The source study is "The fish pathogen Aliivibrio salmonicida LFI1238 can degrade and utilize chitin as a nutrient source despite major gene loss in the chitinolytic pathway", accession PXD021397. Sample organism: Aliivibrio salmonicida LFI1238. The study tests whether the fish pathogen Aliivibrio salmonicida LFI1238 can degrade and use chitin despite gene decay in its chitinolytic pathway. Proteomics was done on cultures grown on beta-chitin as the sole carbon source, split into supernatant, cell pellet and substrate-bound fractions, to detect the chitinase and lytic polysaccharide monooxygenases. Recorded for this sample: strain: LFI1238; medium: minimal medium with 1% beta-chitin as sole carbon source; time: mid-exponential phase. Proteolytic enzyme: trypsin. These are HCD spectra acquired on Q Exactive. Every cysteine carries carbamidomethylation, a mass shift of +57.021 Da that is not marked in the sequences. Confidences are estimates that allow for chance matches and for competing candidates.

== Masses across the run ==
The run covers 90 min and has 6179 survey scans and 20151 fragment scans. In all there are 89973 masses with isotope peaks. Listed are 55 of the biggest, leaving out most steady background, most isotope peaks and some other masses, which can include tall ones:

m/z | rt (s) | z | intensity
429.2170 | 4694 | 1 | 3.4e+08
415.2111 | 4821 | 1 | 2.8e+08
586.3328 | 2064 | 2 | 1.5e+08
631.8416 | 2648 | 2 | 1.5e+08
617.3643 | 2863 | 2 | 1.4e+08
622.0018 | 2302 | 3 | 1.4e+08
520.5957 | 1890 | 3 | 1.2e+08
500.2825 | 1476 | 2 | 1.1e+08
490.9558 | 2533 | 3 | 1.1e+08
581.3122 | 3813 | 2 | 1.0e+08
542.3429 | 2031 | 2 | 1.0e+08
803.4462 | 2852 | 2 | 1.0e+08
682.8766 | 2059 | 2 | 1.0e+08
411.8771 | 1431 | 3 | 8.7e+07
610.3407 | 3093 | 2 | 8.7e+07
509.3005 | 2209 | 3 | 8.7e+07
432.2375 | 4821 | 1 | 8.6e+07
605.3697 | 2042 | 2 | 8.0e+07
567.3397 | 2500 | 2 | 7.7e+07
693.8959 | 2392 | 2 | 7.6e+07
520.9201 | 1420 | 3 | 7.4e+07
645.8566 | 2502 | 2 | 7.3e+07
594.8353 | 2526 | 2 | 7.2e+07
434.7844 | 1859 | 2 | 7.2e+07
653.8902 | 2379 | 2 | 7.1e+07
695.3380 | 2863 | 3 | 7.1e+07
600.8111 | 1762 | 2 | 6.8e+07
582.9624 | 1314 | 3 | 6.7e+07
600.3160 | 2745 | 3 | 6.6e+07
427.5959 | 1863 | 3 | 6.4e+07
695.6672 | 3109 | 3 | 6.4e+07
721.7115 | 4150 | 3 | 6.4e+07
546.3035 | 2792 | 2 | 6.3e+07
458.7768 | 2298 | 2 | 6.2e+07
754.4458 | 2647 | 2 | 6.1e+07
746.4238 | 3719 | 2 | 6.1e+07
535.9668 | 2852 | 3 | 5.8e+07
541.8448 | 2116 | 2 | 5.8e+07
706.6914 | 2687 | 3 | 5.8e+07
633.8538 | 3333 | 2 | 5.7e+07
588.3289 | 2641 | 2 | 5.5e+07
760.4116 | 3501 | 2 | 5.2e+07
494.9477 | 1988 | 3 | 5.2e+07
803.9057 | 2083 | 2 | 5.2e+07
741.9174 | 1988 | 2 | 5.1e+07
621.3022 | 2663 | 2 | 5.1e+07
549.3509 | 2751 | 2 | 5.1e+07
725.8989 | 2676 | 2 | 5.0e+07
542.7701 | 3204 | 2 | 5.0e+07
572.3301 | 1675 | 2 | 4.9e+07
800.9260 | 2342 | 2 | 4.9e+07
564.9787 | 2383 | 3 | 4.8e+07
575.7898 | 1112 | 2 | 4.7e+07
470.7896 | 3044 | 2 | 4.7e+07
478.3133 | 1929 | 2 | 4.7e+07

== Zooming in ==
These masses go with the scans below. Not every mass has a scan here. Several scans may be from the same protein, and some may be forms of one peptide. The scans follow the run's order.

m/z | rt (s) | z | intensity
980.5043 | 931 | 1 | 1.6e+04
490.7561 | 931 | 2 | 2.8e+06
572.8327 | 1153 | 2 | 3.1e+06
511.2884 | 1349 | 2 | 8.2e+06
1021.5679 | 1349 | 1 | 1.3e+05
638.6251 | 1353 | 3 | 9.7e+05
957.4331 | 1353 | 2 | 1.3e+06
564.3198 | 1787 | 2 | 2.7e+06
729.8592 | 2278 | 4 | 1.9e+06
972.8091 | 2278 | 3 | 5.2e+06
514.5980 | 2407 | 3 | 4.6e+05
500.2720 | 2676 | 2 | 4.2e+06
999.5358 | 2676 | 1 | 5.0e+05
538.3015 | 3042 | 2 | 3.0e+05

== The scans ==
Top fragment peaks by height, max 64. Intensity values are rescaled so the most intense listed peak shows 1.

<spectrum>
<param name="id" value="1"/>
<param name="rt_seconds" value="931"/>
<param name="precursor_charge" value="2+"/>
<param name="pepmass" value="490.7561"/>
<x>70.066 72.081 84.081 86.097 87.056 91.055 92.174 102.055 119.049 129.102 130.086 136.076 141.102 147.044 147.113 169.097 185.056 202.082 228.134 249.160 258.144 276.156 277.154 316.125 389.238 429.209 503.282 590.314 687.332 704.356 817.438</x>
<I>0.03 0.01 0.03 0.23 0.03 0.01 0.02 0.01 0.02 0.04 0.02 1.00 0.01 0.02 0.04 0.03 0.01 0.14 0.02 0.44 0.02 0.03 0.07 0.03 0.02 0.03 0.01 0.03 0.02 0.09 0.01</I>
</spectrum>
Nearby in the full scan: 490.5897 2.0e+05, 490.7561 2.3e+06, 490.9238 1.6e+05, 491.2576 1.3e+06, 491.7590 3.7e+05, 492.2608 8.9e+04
Annotation:
- y(1), 147.113
- y(2), 276.156
- y(3), 389.238
- y(4), 503.282
- y(5), 590.314
- y(6), 704.356
- y(7), 817.438
- b(2), 277.154
- y(1)-H2O, 129.102
- y(1)-NH3, 130.086
- y(2)-H2O, 258.144
- y(6)-NH3, 687.332
- a(2), 249.160
- int NS, 202.082
- int LN, 228.134
- int NSN, 316.125
- int LNSN, 429.209
- imm(K-NH3), 84.081
- imm(L/I), 86.097
- imm(N), 87.056
- imm(E), 102.055
- imm(Y), 136.076
Call: YLNSNLEK (confidence 99%)

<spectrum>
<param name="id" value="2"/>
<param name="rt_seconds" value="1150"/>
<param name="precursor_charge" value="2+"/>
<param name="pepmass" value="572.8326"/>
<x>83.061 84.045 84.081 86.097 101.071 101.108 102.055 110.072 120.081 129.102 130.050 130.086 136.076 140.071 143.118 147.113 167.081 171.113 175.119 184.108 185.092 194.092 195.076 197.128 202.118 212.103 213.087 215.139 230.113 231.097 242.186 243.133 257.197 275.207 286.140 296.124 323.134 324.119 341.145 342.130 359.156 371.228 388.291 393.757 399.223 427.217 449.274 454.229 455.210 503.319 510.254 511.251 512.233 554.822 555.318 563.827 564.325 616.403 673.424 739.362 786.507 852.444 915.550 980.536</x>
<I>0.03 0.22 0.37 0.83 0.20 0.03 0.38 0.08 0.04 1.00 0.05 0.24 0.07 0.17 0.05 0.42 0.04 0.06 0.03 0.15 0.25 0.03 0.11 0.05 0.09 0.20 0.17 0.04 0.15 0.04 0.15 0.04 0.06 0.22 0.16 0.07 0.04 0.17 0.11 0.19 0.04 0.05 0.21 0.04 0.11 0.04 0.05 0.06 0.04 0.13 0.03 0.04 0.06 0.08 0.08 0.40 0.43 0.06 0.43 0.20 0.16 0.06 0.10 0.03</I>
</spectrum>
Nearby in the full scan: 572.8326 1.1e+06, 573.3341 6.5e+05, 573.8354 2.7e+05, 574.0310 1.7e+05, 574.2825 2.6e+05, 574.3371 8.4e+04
Annotation:
- y(1), 147.113
- y(2), 275.207
- y(3), 388.291
- y(4), 503.319
- y(5), 616.403
- y(6), 673.424
- y(7), 786.507
- y(7)++, 393.757
- y(8), 915.550
- b(2), 230.113
- b(3), 359.156
- y(1)-H2O, 129.102
- y(1)-NH3, 130.086
- y(2)-H2O, 257.197
- y(8)-H2O++, 449.274
- b(2)-H2O, 212.103
- b(2)-NH3, 213.087
- b(3)-H2O, 341.145
- b(3)-NH3, 342.130
- b(4)-H2O, 454.229
- b(4)-NH3, 455.210
- b(5)-H2O, 511.251
- b(5)-NH3, 512.233
- b(7)-H2O, 739.362
- b(8)-H2O, 852.444
- b(9)-H2O, 980.536
- a(1), 101.071
- a(2), 202.118
- precursor-H2O++, 563.827
- int LG-CO, 143.118
- int LG, 171.113
- int EL-CO, 215.139
- int TE, 231.097
- int LK, 242.186
- int EL, 243.133
- int GLD, 286.140
- int LGLD, 399.223
- imm(E-H2O), 84.045
- imm(K-NH3), 84.081
- imm(L/I), 86.097
- imm(K), 101.108
- imm(E), 102.055
- precursor-H2O++ iso1, 564.325
Call: QTELGLDLKK (confidence 99%)

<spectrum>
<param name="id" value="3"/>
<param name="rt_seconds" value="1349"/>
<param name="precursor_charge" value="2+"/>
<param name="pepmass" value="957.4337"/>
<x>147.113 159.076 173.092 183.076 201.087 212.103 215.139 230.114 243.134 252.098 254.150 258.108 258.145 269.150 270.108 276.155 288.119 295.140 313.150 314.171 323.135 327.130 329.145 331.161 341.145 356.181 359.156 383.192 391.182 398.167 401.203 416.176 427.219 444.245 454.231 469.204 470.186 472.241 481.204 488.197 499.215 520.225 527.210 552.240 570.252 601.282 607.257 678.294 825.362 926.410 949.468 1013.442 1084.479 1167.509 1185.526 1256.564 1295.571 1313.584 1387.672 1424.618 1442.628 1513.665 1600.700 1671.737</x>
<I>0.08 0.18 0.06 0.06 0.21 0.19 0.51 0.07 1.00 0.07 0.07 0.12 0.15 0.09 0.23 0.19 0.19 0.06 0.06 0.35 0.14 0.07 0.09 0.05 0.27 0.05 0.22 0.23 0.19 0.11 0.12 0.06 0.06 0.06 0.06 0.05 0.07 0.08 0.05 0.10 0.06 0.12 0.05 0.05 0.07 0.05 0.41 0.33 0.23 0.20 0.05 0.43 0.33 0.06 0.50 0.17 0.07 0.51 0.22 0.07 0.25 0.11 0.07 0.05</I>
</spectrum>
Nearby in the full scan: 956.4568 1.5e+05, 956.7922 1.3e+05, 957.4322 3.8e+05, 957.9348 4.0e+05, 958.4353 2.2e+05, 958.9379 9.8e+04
Annotation:
- y(1), 147.113
- y(2), 276.155
- y(3), 391.182
- y(4), 520.225
- y(5), 607.257
- y(6), 678.294
- y(7), 825.362
- y(8), 926.410
- y(9), 1013.442
- y(10), 1084.479
- y(11), 1185.526
- y(12), 1256.564
- y(13), 1313.584
- y(14), 1442.628
- y(15), 1513.665
- y(16), 1600.700
- y(17), 1671.737
- b(2), 243.134
- b(3), 314.171
- b(4), 401.203
- b(5), 472.241
- b(6), 601.282
- y(2)-H2O, 258.145
- y(11)-H2O, 1167.509
- y(13)-H2O, 1295.571
- y(14)-H2O, 1424.618
- b(4)-H2O, 383.192
- b(5)-H2O, 454.231
- a(2), 215.139
- a(5), 444.245
- int AS, 159.076
- int AT, 173.092
- int EA-H2O, 183.076
- int EA, 201.087
- int ASA-H2O, 212.103
- int ASA, 230.114
- int AEG, 258.108
- int EAS-H2O, 270.108
- int EAS, 288.119
- int AEGA, 329.145
- int ATAS, 331.161
- int EASA, 359.156
Call: IEASAEGATASTFASEDEK (confidence 99%)

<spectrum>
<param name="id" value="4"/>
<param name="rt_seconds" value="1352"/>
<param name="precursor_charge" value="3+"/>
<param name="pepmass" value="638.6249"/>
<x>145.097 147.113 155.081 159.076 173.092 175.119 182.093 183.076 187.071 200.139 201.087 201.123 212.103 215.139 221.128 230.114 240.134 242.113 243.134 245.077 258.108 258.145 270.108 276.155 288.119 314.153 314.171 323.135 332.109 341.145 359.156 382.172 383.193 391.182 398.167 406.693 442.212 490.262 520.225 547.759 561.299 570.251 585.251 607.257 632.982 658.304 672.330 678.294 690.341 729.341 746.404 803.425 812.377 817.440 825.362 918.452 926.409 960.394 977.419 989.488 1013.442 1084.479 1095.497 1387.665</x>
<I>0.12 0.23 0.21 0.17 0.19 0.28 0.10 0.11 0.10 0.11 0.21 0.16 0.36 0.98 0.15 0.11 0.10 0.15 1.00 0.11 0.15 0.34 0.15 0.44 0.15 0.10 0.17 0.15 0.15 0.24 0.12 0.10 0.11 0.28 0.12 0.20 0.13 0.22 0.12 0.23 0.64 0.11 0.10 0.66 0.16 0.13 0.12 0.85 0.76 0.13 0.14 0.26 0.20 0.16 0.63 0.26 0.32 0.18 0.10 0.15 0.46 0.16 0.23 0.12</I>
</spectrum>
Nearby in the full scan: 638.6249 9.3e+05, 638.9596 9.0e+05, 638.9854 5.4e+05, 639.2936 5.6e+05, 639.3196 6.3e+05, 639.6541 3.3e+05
The same neutral mass as scan 3, at another charge and at about the same time. The peaks in common include that scan's y(3), y(4), y(5), y(6), y(7), y(8), y(9) and y(10).
Annotation:
- y(1), 147.113
- y(2), 276.155
- y(3), 391.182
- y(4), 520.225
- y(5), 607.257
- y(6), 678.294
- y(7), 825.362
- y(8), 926.409
- y(9), 1013.442
- y(10), 1084.479
- b(2), 243.134
- b(3), 314.171
- b(7), 658.304
- b(8), 729.341
- y(2)-H2O, 258.145
- b(4)-H2O, 383.193
- b(9)-H2O, 812.377
- a(2), 215.139
- int AT-CO, 145.097
- int AT-H2O, 155.081
- int AS, 159.076
- int AT, 173.092
- int EA-H2O, 183.076
- int EG, 187.071
- int EA, 201.087
- int ASA-H2O, 212.103
- int ASA, 230.114
- int ED, 245.077
- int AEG, 258.108
- int EAS-H2O, 270.108
- int EAS, 288.119
- int SED, 332.109
- int EASA, 359.156
Call: IEASAEGATASTFASEDEK (confidence 99%)

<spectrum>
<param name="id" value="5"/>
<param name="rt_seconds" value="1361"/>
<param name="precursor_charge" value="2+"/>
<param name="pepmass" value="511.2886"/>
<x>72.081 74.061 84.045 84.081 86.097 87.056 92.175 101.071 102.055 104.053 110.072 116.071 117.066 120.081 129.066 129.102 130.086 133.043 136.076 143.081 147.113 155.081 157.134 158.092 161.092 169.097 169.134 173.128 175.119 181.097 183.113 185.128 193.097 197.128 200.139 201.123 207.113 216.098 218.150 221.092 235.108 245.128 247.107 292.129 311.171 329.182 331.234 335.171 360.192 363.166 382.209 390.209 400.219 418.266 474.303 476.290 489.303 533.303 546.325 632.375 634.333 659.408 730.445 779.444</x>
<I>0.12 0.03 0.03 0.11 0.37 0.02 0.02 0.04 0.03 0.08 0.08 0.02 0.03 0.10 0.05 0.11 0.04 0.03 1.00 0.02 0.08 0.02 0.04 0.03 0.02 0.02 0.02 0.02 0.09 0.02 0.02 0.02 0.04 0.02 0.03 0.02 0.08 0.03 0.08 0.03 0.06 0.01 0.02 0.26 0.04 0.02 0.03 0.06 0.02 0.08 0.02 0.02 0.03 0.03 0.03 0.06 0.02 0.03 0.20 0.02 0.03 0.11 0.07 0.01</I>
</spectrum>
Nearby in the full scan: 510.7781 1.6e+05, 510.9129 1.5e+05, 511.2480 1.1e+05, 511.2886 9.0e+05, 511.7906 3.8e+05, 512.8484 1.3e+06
Annotation:
- y(1), 147.113
- y(2), 218.150
- y(3), 331.234
- y(4), 418.266
- y(5), 489.303
- y(6), 546.325
- y(7), 659.408
- y(8), 730.445
- b(2), 129.066
- b(3), 292.129
- b(4), 363.166
- y(1)-H2O, 129.102
- y(1)-NH3, 130.086
- y(2)-H2O, 200.139
- y(2)-NH3, 201.123
- a(2), 101.071
- a(4), 335.171
- int AI-CO, 157.134
- int AI, 185.128
- int GY-CO, 193.097
- int YA-CO, 207.113
- int GAS, 216.098
- int GY, 221.092
- int YA, 235.108
- int IGAS, 329.182
- imm(K-NH3), 84.081
- imm(L/I), 86.097
- imm(Y), 136.076
Call: AGYAIGASLAK (confidence 99%)

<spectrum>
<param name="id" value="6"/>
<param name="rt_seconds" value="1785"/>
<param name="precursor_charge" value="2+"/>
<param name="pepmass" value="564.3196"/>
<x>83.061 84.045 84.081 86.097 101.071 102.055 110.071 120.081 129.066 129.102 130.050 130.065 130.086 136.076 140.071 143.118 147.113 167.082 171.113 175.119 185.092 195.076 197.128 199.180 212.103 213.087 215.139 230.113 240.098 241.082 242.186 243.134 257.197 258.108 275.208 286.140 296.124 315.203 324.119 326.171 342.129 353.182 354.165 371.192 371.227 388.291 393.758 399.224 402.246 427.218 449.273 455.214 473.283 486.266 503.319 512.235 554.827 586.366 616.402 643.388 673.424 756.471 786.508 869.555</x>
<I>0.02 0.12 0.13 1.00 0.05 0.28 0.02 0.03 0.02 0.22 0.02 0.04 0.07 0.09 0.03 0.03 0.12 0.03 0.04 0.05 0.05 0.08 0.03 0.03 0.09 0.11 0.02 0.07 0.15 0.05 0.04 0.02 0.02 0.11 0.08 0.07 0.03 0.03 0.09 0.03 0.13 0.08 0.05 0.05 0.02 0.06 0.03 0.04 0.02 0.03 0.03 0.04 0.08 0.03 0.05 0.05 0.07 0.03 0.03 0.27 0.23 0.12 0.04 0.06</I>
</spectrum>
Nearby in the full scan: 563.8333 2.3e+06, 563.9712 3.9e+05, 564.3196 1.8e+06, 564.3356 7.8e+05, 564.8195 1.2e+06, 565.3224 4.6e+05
Relative to scan 2, the neutral mass is about 17.03 Da lighter. Shared peaks include scan 2's y(1), y(2), y(3), y(4), y(5), y(6), y(7) and y(7)++. Moved by the same mass: scan 2's b(2) to 213.087, b(3) to 342.129.
Annotation:
- y(1), 147.113
- y(2), 275.208
- y(3), 388.291
- y(4), 503.319
- y(5), 616.402
- y(6), 673.424
- y(7), 786.508
- y(7)++, 393.758
- b(2), 213.087
- b(3), 342.129
- b(4), 455.214
- b(5), 512.235
- y(1)-H2O, 129.102
- y(1)-NH3, 130.086
- y(2)-H2O, 257.197
- y(8)-H2O++, 449.273
- b(2)-H2O, 195.076
- b(3)-H2O, 324.119
- a(1), 84.045
- a(2), 185.092
- a(4), 427.218
- int LG-CO, 143.118
- int LG, 171.113
- int EL-CO, 215.139
- int LK, 242.186
- int EL, 243.134
- int GLD, 286.140
- int LGLD, 399.224
- imm(K-NH3), 84.081
- imm(L/I), 86.097
- imm(Q), 101.071
- imm(E), 102.055
Call: [-17.0265]-QTELGLDLKK (confidence 99%)
Another precursor seems to contribute: QEIIGLAQVR, 2+, precursor 563.84. Ions: y(1) 175.119, b(2) 258.108, b(3) 371.192, y(3) 402.246, y(4) 473.283, y(5) 586.366, y(6) 643.388, y(7) 756.471, y(8) 869.555

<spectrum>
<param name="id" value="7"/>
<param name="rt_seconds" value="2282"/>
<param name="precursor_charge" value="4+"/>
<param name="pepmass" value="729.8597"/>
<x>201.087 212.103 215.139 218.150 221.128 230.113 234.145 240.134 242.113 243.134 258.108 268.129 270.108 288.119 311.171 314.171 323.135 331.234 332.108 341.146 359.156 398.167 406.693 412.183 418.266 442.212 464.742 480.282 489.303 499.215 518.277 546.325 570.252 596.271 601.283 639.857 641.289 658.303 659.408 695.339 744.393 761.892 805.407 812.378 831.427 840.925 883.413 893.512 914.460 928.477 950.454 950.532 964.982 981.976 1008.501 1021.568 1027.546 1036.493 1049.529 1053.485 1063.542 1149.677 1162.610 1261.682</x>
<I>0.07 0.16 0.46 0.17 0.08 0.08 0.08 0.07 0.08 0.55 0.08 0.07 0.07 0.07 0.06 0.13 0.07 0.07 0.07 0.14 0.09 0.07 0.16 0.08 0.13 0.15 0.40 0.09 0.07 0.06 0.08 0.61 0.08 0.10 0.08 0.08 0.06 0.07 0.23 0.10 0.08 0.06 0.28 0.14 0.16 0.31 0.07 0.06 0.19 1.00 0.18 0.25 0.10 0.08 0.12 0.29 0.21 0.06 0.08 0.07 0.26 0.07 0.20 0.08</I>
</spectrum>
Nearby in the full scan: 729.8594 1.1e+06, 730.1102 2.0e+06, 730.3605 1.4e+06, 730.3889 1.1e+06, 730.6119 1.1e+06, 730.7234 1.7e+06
Relative to scan 4, this peptide measures about 1002.56 Da heavier. Recurring here: scan 4's b(2), b(3) and b(7).
Annotation:
- y(2), 218.150
- y(3), 331.234
- y(4), 418.266
- y(5), 489.303
- y(6), 546.325
- y(7), 659.408
- y(9), 893.512
- y(10), 950.532
- y(11), 1021.568
- y(13)++, 639.857
- y(15)++, 761.892
- y(16)++, 805.407
- y(17)++, 840.925
- y(18)++, 914.460
- y(19)++, 964.982
- y(20)++, 1008.501
- b(2), 243.134
- b(3), 314.171
- b(6), 601.283
- b(7), 658.303
- y(13)-NH3, 1261.682
- b(9)-H2O, 812.378
- b(10)-H2O, 883.413
- a(2), 215.139
- int EA, 201.087
- int ASA-H2O, 212.103
- int ASA, 230.113
- int AEG, 258.108
- int EAS-H2O, 270.108
- int EAS, 288.119
- int SED, 332.108
- int EASA, 359.156
Call: IEASAEGATASTFASEDEKAGYAIGASLAK (confidence 99%)
Another precursor seems to contribute: LKTQGSGYDLVVPSTYFVSK, 3+, precursor 730.39. Ions: y(2) 234.145, y(4) 480.282, y(6) 744.393, y(7) 831.427, y(8) 928.477, b(9) 950.454, y(9) 1027.546, b(10) 1063.542, b(11) 1162.610

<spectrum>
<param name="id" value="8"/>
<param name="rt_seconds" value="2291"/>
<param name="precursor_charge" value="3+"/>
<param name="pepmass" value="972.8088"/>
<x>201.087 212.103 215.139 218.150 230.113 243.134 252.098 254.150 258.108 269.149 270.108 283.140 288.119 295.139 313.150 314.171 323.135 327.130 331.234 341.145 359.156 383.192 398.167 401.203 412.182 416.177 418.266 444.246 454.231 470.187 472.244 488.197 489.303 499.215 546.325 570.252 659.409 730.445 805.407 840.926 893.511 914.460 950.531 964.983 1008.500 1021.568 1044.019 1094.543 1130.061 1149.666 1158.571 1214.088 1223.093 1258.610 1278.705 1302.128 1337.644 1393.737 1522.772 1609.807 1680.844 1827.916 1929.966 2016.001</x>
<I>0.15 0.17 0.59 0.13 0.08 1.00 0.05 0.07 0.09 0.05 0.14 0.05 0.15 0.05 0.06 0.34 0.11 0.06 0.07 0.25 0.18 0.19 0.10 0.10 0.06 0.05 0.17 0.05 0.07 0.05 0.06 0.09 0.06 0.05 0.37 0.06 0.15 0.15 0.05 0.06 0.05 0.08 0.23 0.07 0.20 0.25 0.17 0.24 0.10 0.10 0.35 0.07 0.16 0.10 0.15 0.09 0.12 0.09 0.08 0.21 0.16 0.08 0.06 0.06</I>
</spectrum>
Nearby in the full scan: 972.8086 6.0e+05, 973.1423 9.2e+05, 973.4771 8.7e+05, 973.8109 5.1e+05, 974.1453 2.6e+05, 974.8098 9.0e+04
Same neutral mass as scan 7, in a different charge state and at about the same time. Recurring here: scan 7's y(9), y(10), y(11), y(16)++, y(17)++, y(18)++, y(19)++ and y(20)++.
Annotation:
- y(2), 218.150
- y(3), 331.234
- y(4), 418.266
- y(5), 489.303
- y(6), 546.325
- y(7), 659.409
- y(8), 730.445
- y(9), 893.511
- y(10), 950.531
- y(11), 1021.568
- y(12), 1149.666
- y(13), 1278.705
- y(14), 1393.737
- y(15), 1522.772
- y(16), 1609.807
- y(16)++, 805.407
- y(17), 1680.844
- y(17)++, 840.926
- y(18), 1827.916
- y(18)++, 914.460
- y(19)++, 964.983
- y(20), 2016.001
- y(20)++, 1008.500
- y(21)++, 1044.019
- y(22)++, 1094.543
- y(23)++, 1130.061
- y(24)++, 1158.571
- y(25)++, 1223.093
- y(26)++, 1258.610
- y(27)++, 1302.128
- y(28)++, 1337.644
- b(2), 243.134
- b(3), 314.171
- b(4), 401.203
- b(5), 472.244
- y(25)-H2O++, 1214.088
- b(4)-H2O, 383.192
- b(5)-H2O, 454.231
- a(2), 215.139
- a(5), 444.246
- int EA, 201.087
- int ASA-H2O, 212.103
- int ASA, 230.113
- int AEG, 258.108
- int EAS-H2O, 270.108
- int EAS, 288.119
- int EASA, 359.156
Call: IEASAEGATASTFASEDEKAGYAIGASLAK (confidence 99%)

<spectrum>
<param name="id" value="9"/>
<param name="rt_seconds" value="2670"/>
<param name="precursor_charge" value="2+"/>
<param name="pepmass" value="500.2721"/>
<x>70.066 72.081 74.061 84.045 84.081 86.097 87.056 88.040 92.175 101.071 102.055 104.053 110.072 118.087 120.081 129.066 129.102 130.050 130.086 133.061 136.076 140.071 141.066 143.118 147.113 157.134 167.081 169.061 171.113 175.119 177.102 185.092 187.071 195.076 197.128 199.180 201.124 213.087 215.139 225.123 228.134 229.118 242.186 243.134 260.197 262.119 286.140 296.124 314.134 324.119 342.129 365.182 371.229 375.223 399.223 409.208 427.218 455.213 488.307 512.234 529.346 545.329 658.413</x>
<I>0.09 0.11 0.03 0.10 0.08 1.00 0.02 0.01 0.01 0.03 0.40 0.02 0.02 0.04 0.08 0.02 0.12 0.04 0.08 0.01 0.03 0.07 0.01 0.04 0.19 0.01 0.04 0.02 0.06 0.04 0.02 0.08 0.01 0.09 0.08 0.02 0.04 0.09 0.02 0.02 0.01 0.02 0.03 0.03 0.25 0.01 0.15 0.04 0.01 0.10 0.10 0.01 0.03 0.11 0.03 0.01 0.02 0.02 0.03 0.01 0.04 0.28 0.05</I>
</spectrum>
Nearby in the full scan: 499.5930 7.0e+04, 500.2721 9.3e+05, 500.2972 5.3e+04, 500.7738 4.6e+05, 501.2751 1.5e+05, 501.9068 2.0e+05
Relative to scan 6, the neutral mass is about 128.10 Da lighter. Shared peaks include that scan's b(2), b(3), b(4), b(5) and y(1). Moved by the same mass: scan 6's y(3) to 260.197 (y(2) here), y(4) to 375.223 (y(3) here), y(5) to 488.307 (y(4) here), y(6) to 545.329 (y(5) here), y(7) to 658.413 (y(6) here).
Annotation:
- y(1), 147.113
- y(2), 260.197
- y(3), 375.223
- y(4), 488.307
- y(5), 545.329
- y(6), 658.413
- b(2), 213.087
- b(3), 342.129
- b(4), 455.213
- b(5), 512.234
- y(1)-H2O, 129.102
- y(1)-NH3, 130.086
- y(2)-H2O, 242.186
- b(2)-H2O, 195.076
- b(3)-H2O, 324.119
- a(1), 84.045
- a(2), 185.092
- a(3), 314.134
- a(4), 427.218
- int LG-CO, 143.118
- int LG, 171.113
- int LD-CO, 201.124
- int EL-CO, 215.139
- int EL-H2O, 225.123
- int LD, 229.118
- int EL, 243.134
- int GLD, 286.140
- int LGLD, 399.223
- imm(T), 74.061
- imm(K-NH3), 84.081
- imm(L/I), 86.097
- imm(D), 88.040
- imm(Q), 101.071
- imm(E), 102.055
Call: [-17.0265]-QTELGLDLK (confidence 99%)

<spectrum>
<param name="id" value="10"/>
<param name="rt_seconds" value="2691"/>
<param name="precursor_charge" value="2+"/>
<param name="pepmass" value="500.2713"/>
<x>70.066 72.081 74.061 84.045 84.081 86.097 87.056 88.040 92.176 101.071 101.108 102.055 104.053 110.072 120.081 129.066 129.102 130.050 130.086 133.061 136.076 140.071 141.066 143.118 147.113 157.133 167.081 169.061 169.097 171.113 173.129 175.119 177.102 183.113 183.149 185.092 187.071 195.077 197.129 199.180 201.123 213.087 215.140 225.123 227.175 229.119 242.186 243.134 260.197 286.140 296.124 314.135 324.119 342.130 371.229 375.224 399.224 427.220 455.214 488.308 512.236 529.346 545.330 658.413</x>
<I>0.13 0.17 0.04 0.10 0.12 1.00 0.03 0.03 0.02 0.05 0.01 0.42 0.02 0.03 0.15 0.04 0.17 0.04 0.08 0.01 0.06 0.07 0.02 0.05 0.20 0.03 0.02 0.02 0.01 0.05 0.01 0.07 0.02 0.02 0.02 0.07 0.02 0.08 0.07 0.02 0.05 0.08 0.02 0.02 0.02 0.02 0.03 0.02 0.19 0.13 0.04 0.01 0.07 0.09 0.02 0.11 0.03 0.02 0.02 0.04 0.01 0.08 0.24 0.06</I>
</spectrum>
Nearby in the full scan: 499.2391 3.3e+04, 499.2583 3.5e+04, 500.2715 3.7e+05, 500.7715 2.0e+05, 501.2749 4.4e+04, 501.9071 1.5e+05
Same precursor as scan 9 and at about the same time. The peaks in common include that scan's b(4), b(5), y(1), y(2), y(3), y(4), y(5) and y(6).
Annotation:
- y(1), 147.113
- y(2), 260.197
- y(3), 375.224
- y(4), 488.308
- y(5), 545.330
- y(6), 658.413
- b(2), 213.087
- b(3), 342.130
- b(4), 455.214
- b(5), 512.236
- y(1)-H2O, 129.102
- y(1)-NH3, 130.086
- y(2)-H2O, 242.186
- b(2)-H2O, 195.077
- b(3)-H2O, 324.119
- a(1), 84.045
- a(2), 185.092
- a(3), 314.135
- a(4), 427.220
- int LG-CO, 143.118
- int LG, 171.113
- int LD-CO, 201.123
- int EL-CO, 215.140
- int EL-H2O, 225.123
- int LD, 229.119
- int EL, 243.134
- int GLD, 286.140
- int LGLD, 399.224
- imm(T), 74.061
- imm(K-NH3), 84.081
- imm(L/I), 86.097
- imm(D), 88.040
- imm(Q), 101.071
- imm(K), 101.108
- imm(E), 102.055
Call: [-17.0265]-QTELGLDLK (confidence 99%)

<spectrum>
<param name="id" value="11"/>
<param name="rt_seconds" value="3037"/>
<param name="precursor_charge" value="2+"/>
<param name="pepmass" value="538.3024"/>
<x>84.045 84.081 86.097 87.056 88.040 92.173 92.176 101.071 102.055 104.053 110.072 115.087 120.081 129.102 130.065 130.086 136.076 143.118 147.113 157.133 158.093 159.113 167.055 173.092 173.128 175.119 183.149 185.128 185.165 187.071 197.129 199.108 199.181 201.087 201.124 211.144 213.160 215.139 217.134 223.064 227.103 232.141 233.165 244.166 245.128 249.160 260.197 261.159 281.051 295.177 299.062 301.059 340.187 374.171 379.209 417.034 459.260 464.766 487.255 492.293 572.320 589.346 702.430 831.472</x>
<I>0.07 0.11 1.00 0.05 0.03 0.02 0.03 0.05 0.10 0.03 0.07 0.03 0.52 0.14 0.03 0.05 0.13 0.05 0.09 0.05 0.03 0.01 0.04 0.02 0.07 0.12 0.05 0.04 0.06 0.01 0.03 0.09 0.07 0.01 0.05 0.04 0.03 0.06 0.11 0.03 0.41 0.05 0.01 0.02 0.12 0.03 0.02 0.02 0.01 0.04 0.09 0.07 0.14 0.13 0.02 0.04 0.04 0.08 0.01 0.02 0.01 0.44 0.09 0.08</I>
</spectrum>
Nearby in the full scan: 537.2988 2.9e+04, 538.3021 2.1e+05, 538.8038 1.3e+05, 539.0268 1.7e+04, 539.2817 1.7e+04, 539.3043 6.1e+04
Annotation:
- y(1), 175.119
- y(2), 232.141
- y(3), 379.209
- y(4), 492.293
- y(5), 589.346
- y(5)++, 295.177
- y(6), 702.430
- y(7), 831.472
- y(8)++, 464.766
- b(2), 245.128
- b(3), 374.171
- b(4), 487.255
- y(1)-NH3, 158.093
- y(5)-NH3, 572.320
- a(2), 217.134
- a(4), 459.260
- int LP-CO, 183.149
- int PE-CO, 199.108
- int LP, 211.144
- int PE, 227.103
- int LF-CO, 233.165
- int LF, 261.159
- int PEL, 340.187
- imm(E-H2O), 84.045
- imm(L/I), 86.097
- imm(E), 102.055
- imm(F), 120.081
Call: FPELPLFGR (confidence 99%)

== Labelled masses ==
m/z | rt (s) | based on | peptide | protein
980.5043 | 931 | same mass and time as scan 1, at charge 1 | YLNSNLEK | fkpA
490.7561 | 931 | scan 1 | YLNSNLEK | fkpA
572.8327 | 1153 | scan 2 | QTELGLDLKK | fkpA
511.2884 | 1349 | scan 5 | AGYAIGASLAK | fkpA
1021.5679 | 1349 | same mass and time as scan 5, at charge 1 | AGYAIGASLAK | fkpA
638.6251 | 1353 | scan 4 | IEASAEGATASTFASEDEK | fkpA
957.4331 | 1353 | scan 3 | IEASAEGATASTFASEDEK | fkpA
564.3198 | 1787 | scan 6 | [-17.0265]-QTELGLDLKK | fkpA
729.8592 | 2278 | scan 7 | IEASAEGATASTFASEDEKAGYAIGASLAK | fkpA
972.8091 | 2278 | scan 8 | IEASAEGATASTFASEDEKAGYAIGASLAK | fkpA
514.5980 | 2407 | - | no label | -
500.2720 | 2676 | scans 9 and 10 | [-17.0265]-QTELGLDLK | fkpA
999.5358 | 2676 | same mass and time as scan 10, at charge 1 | [-17.0265]-QTELGLDLK | fkpA
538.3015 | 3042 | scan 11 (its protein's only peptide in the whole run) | FPELPLFGR | mukB (rests on one peptide)

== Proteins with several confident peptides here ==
- Scans 1, 2, 3, 4, 5, 6, 7, 8, 9 and 10: 6 peptides of Peptidyl-prolyl cis-trans isomerase (fkpA, B6EPR0). These scans cover residues 37-84 of its 264 residues.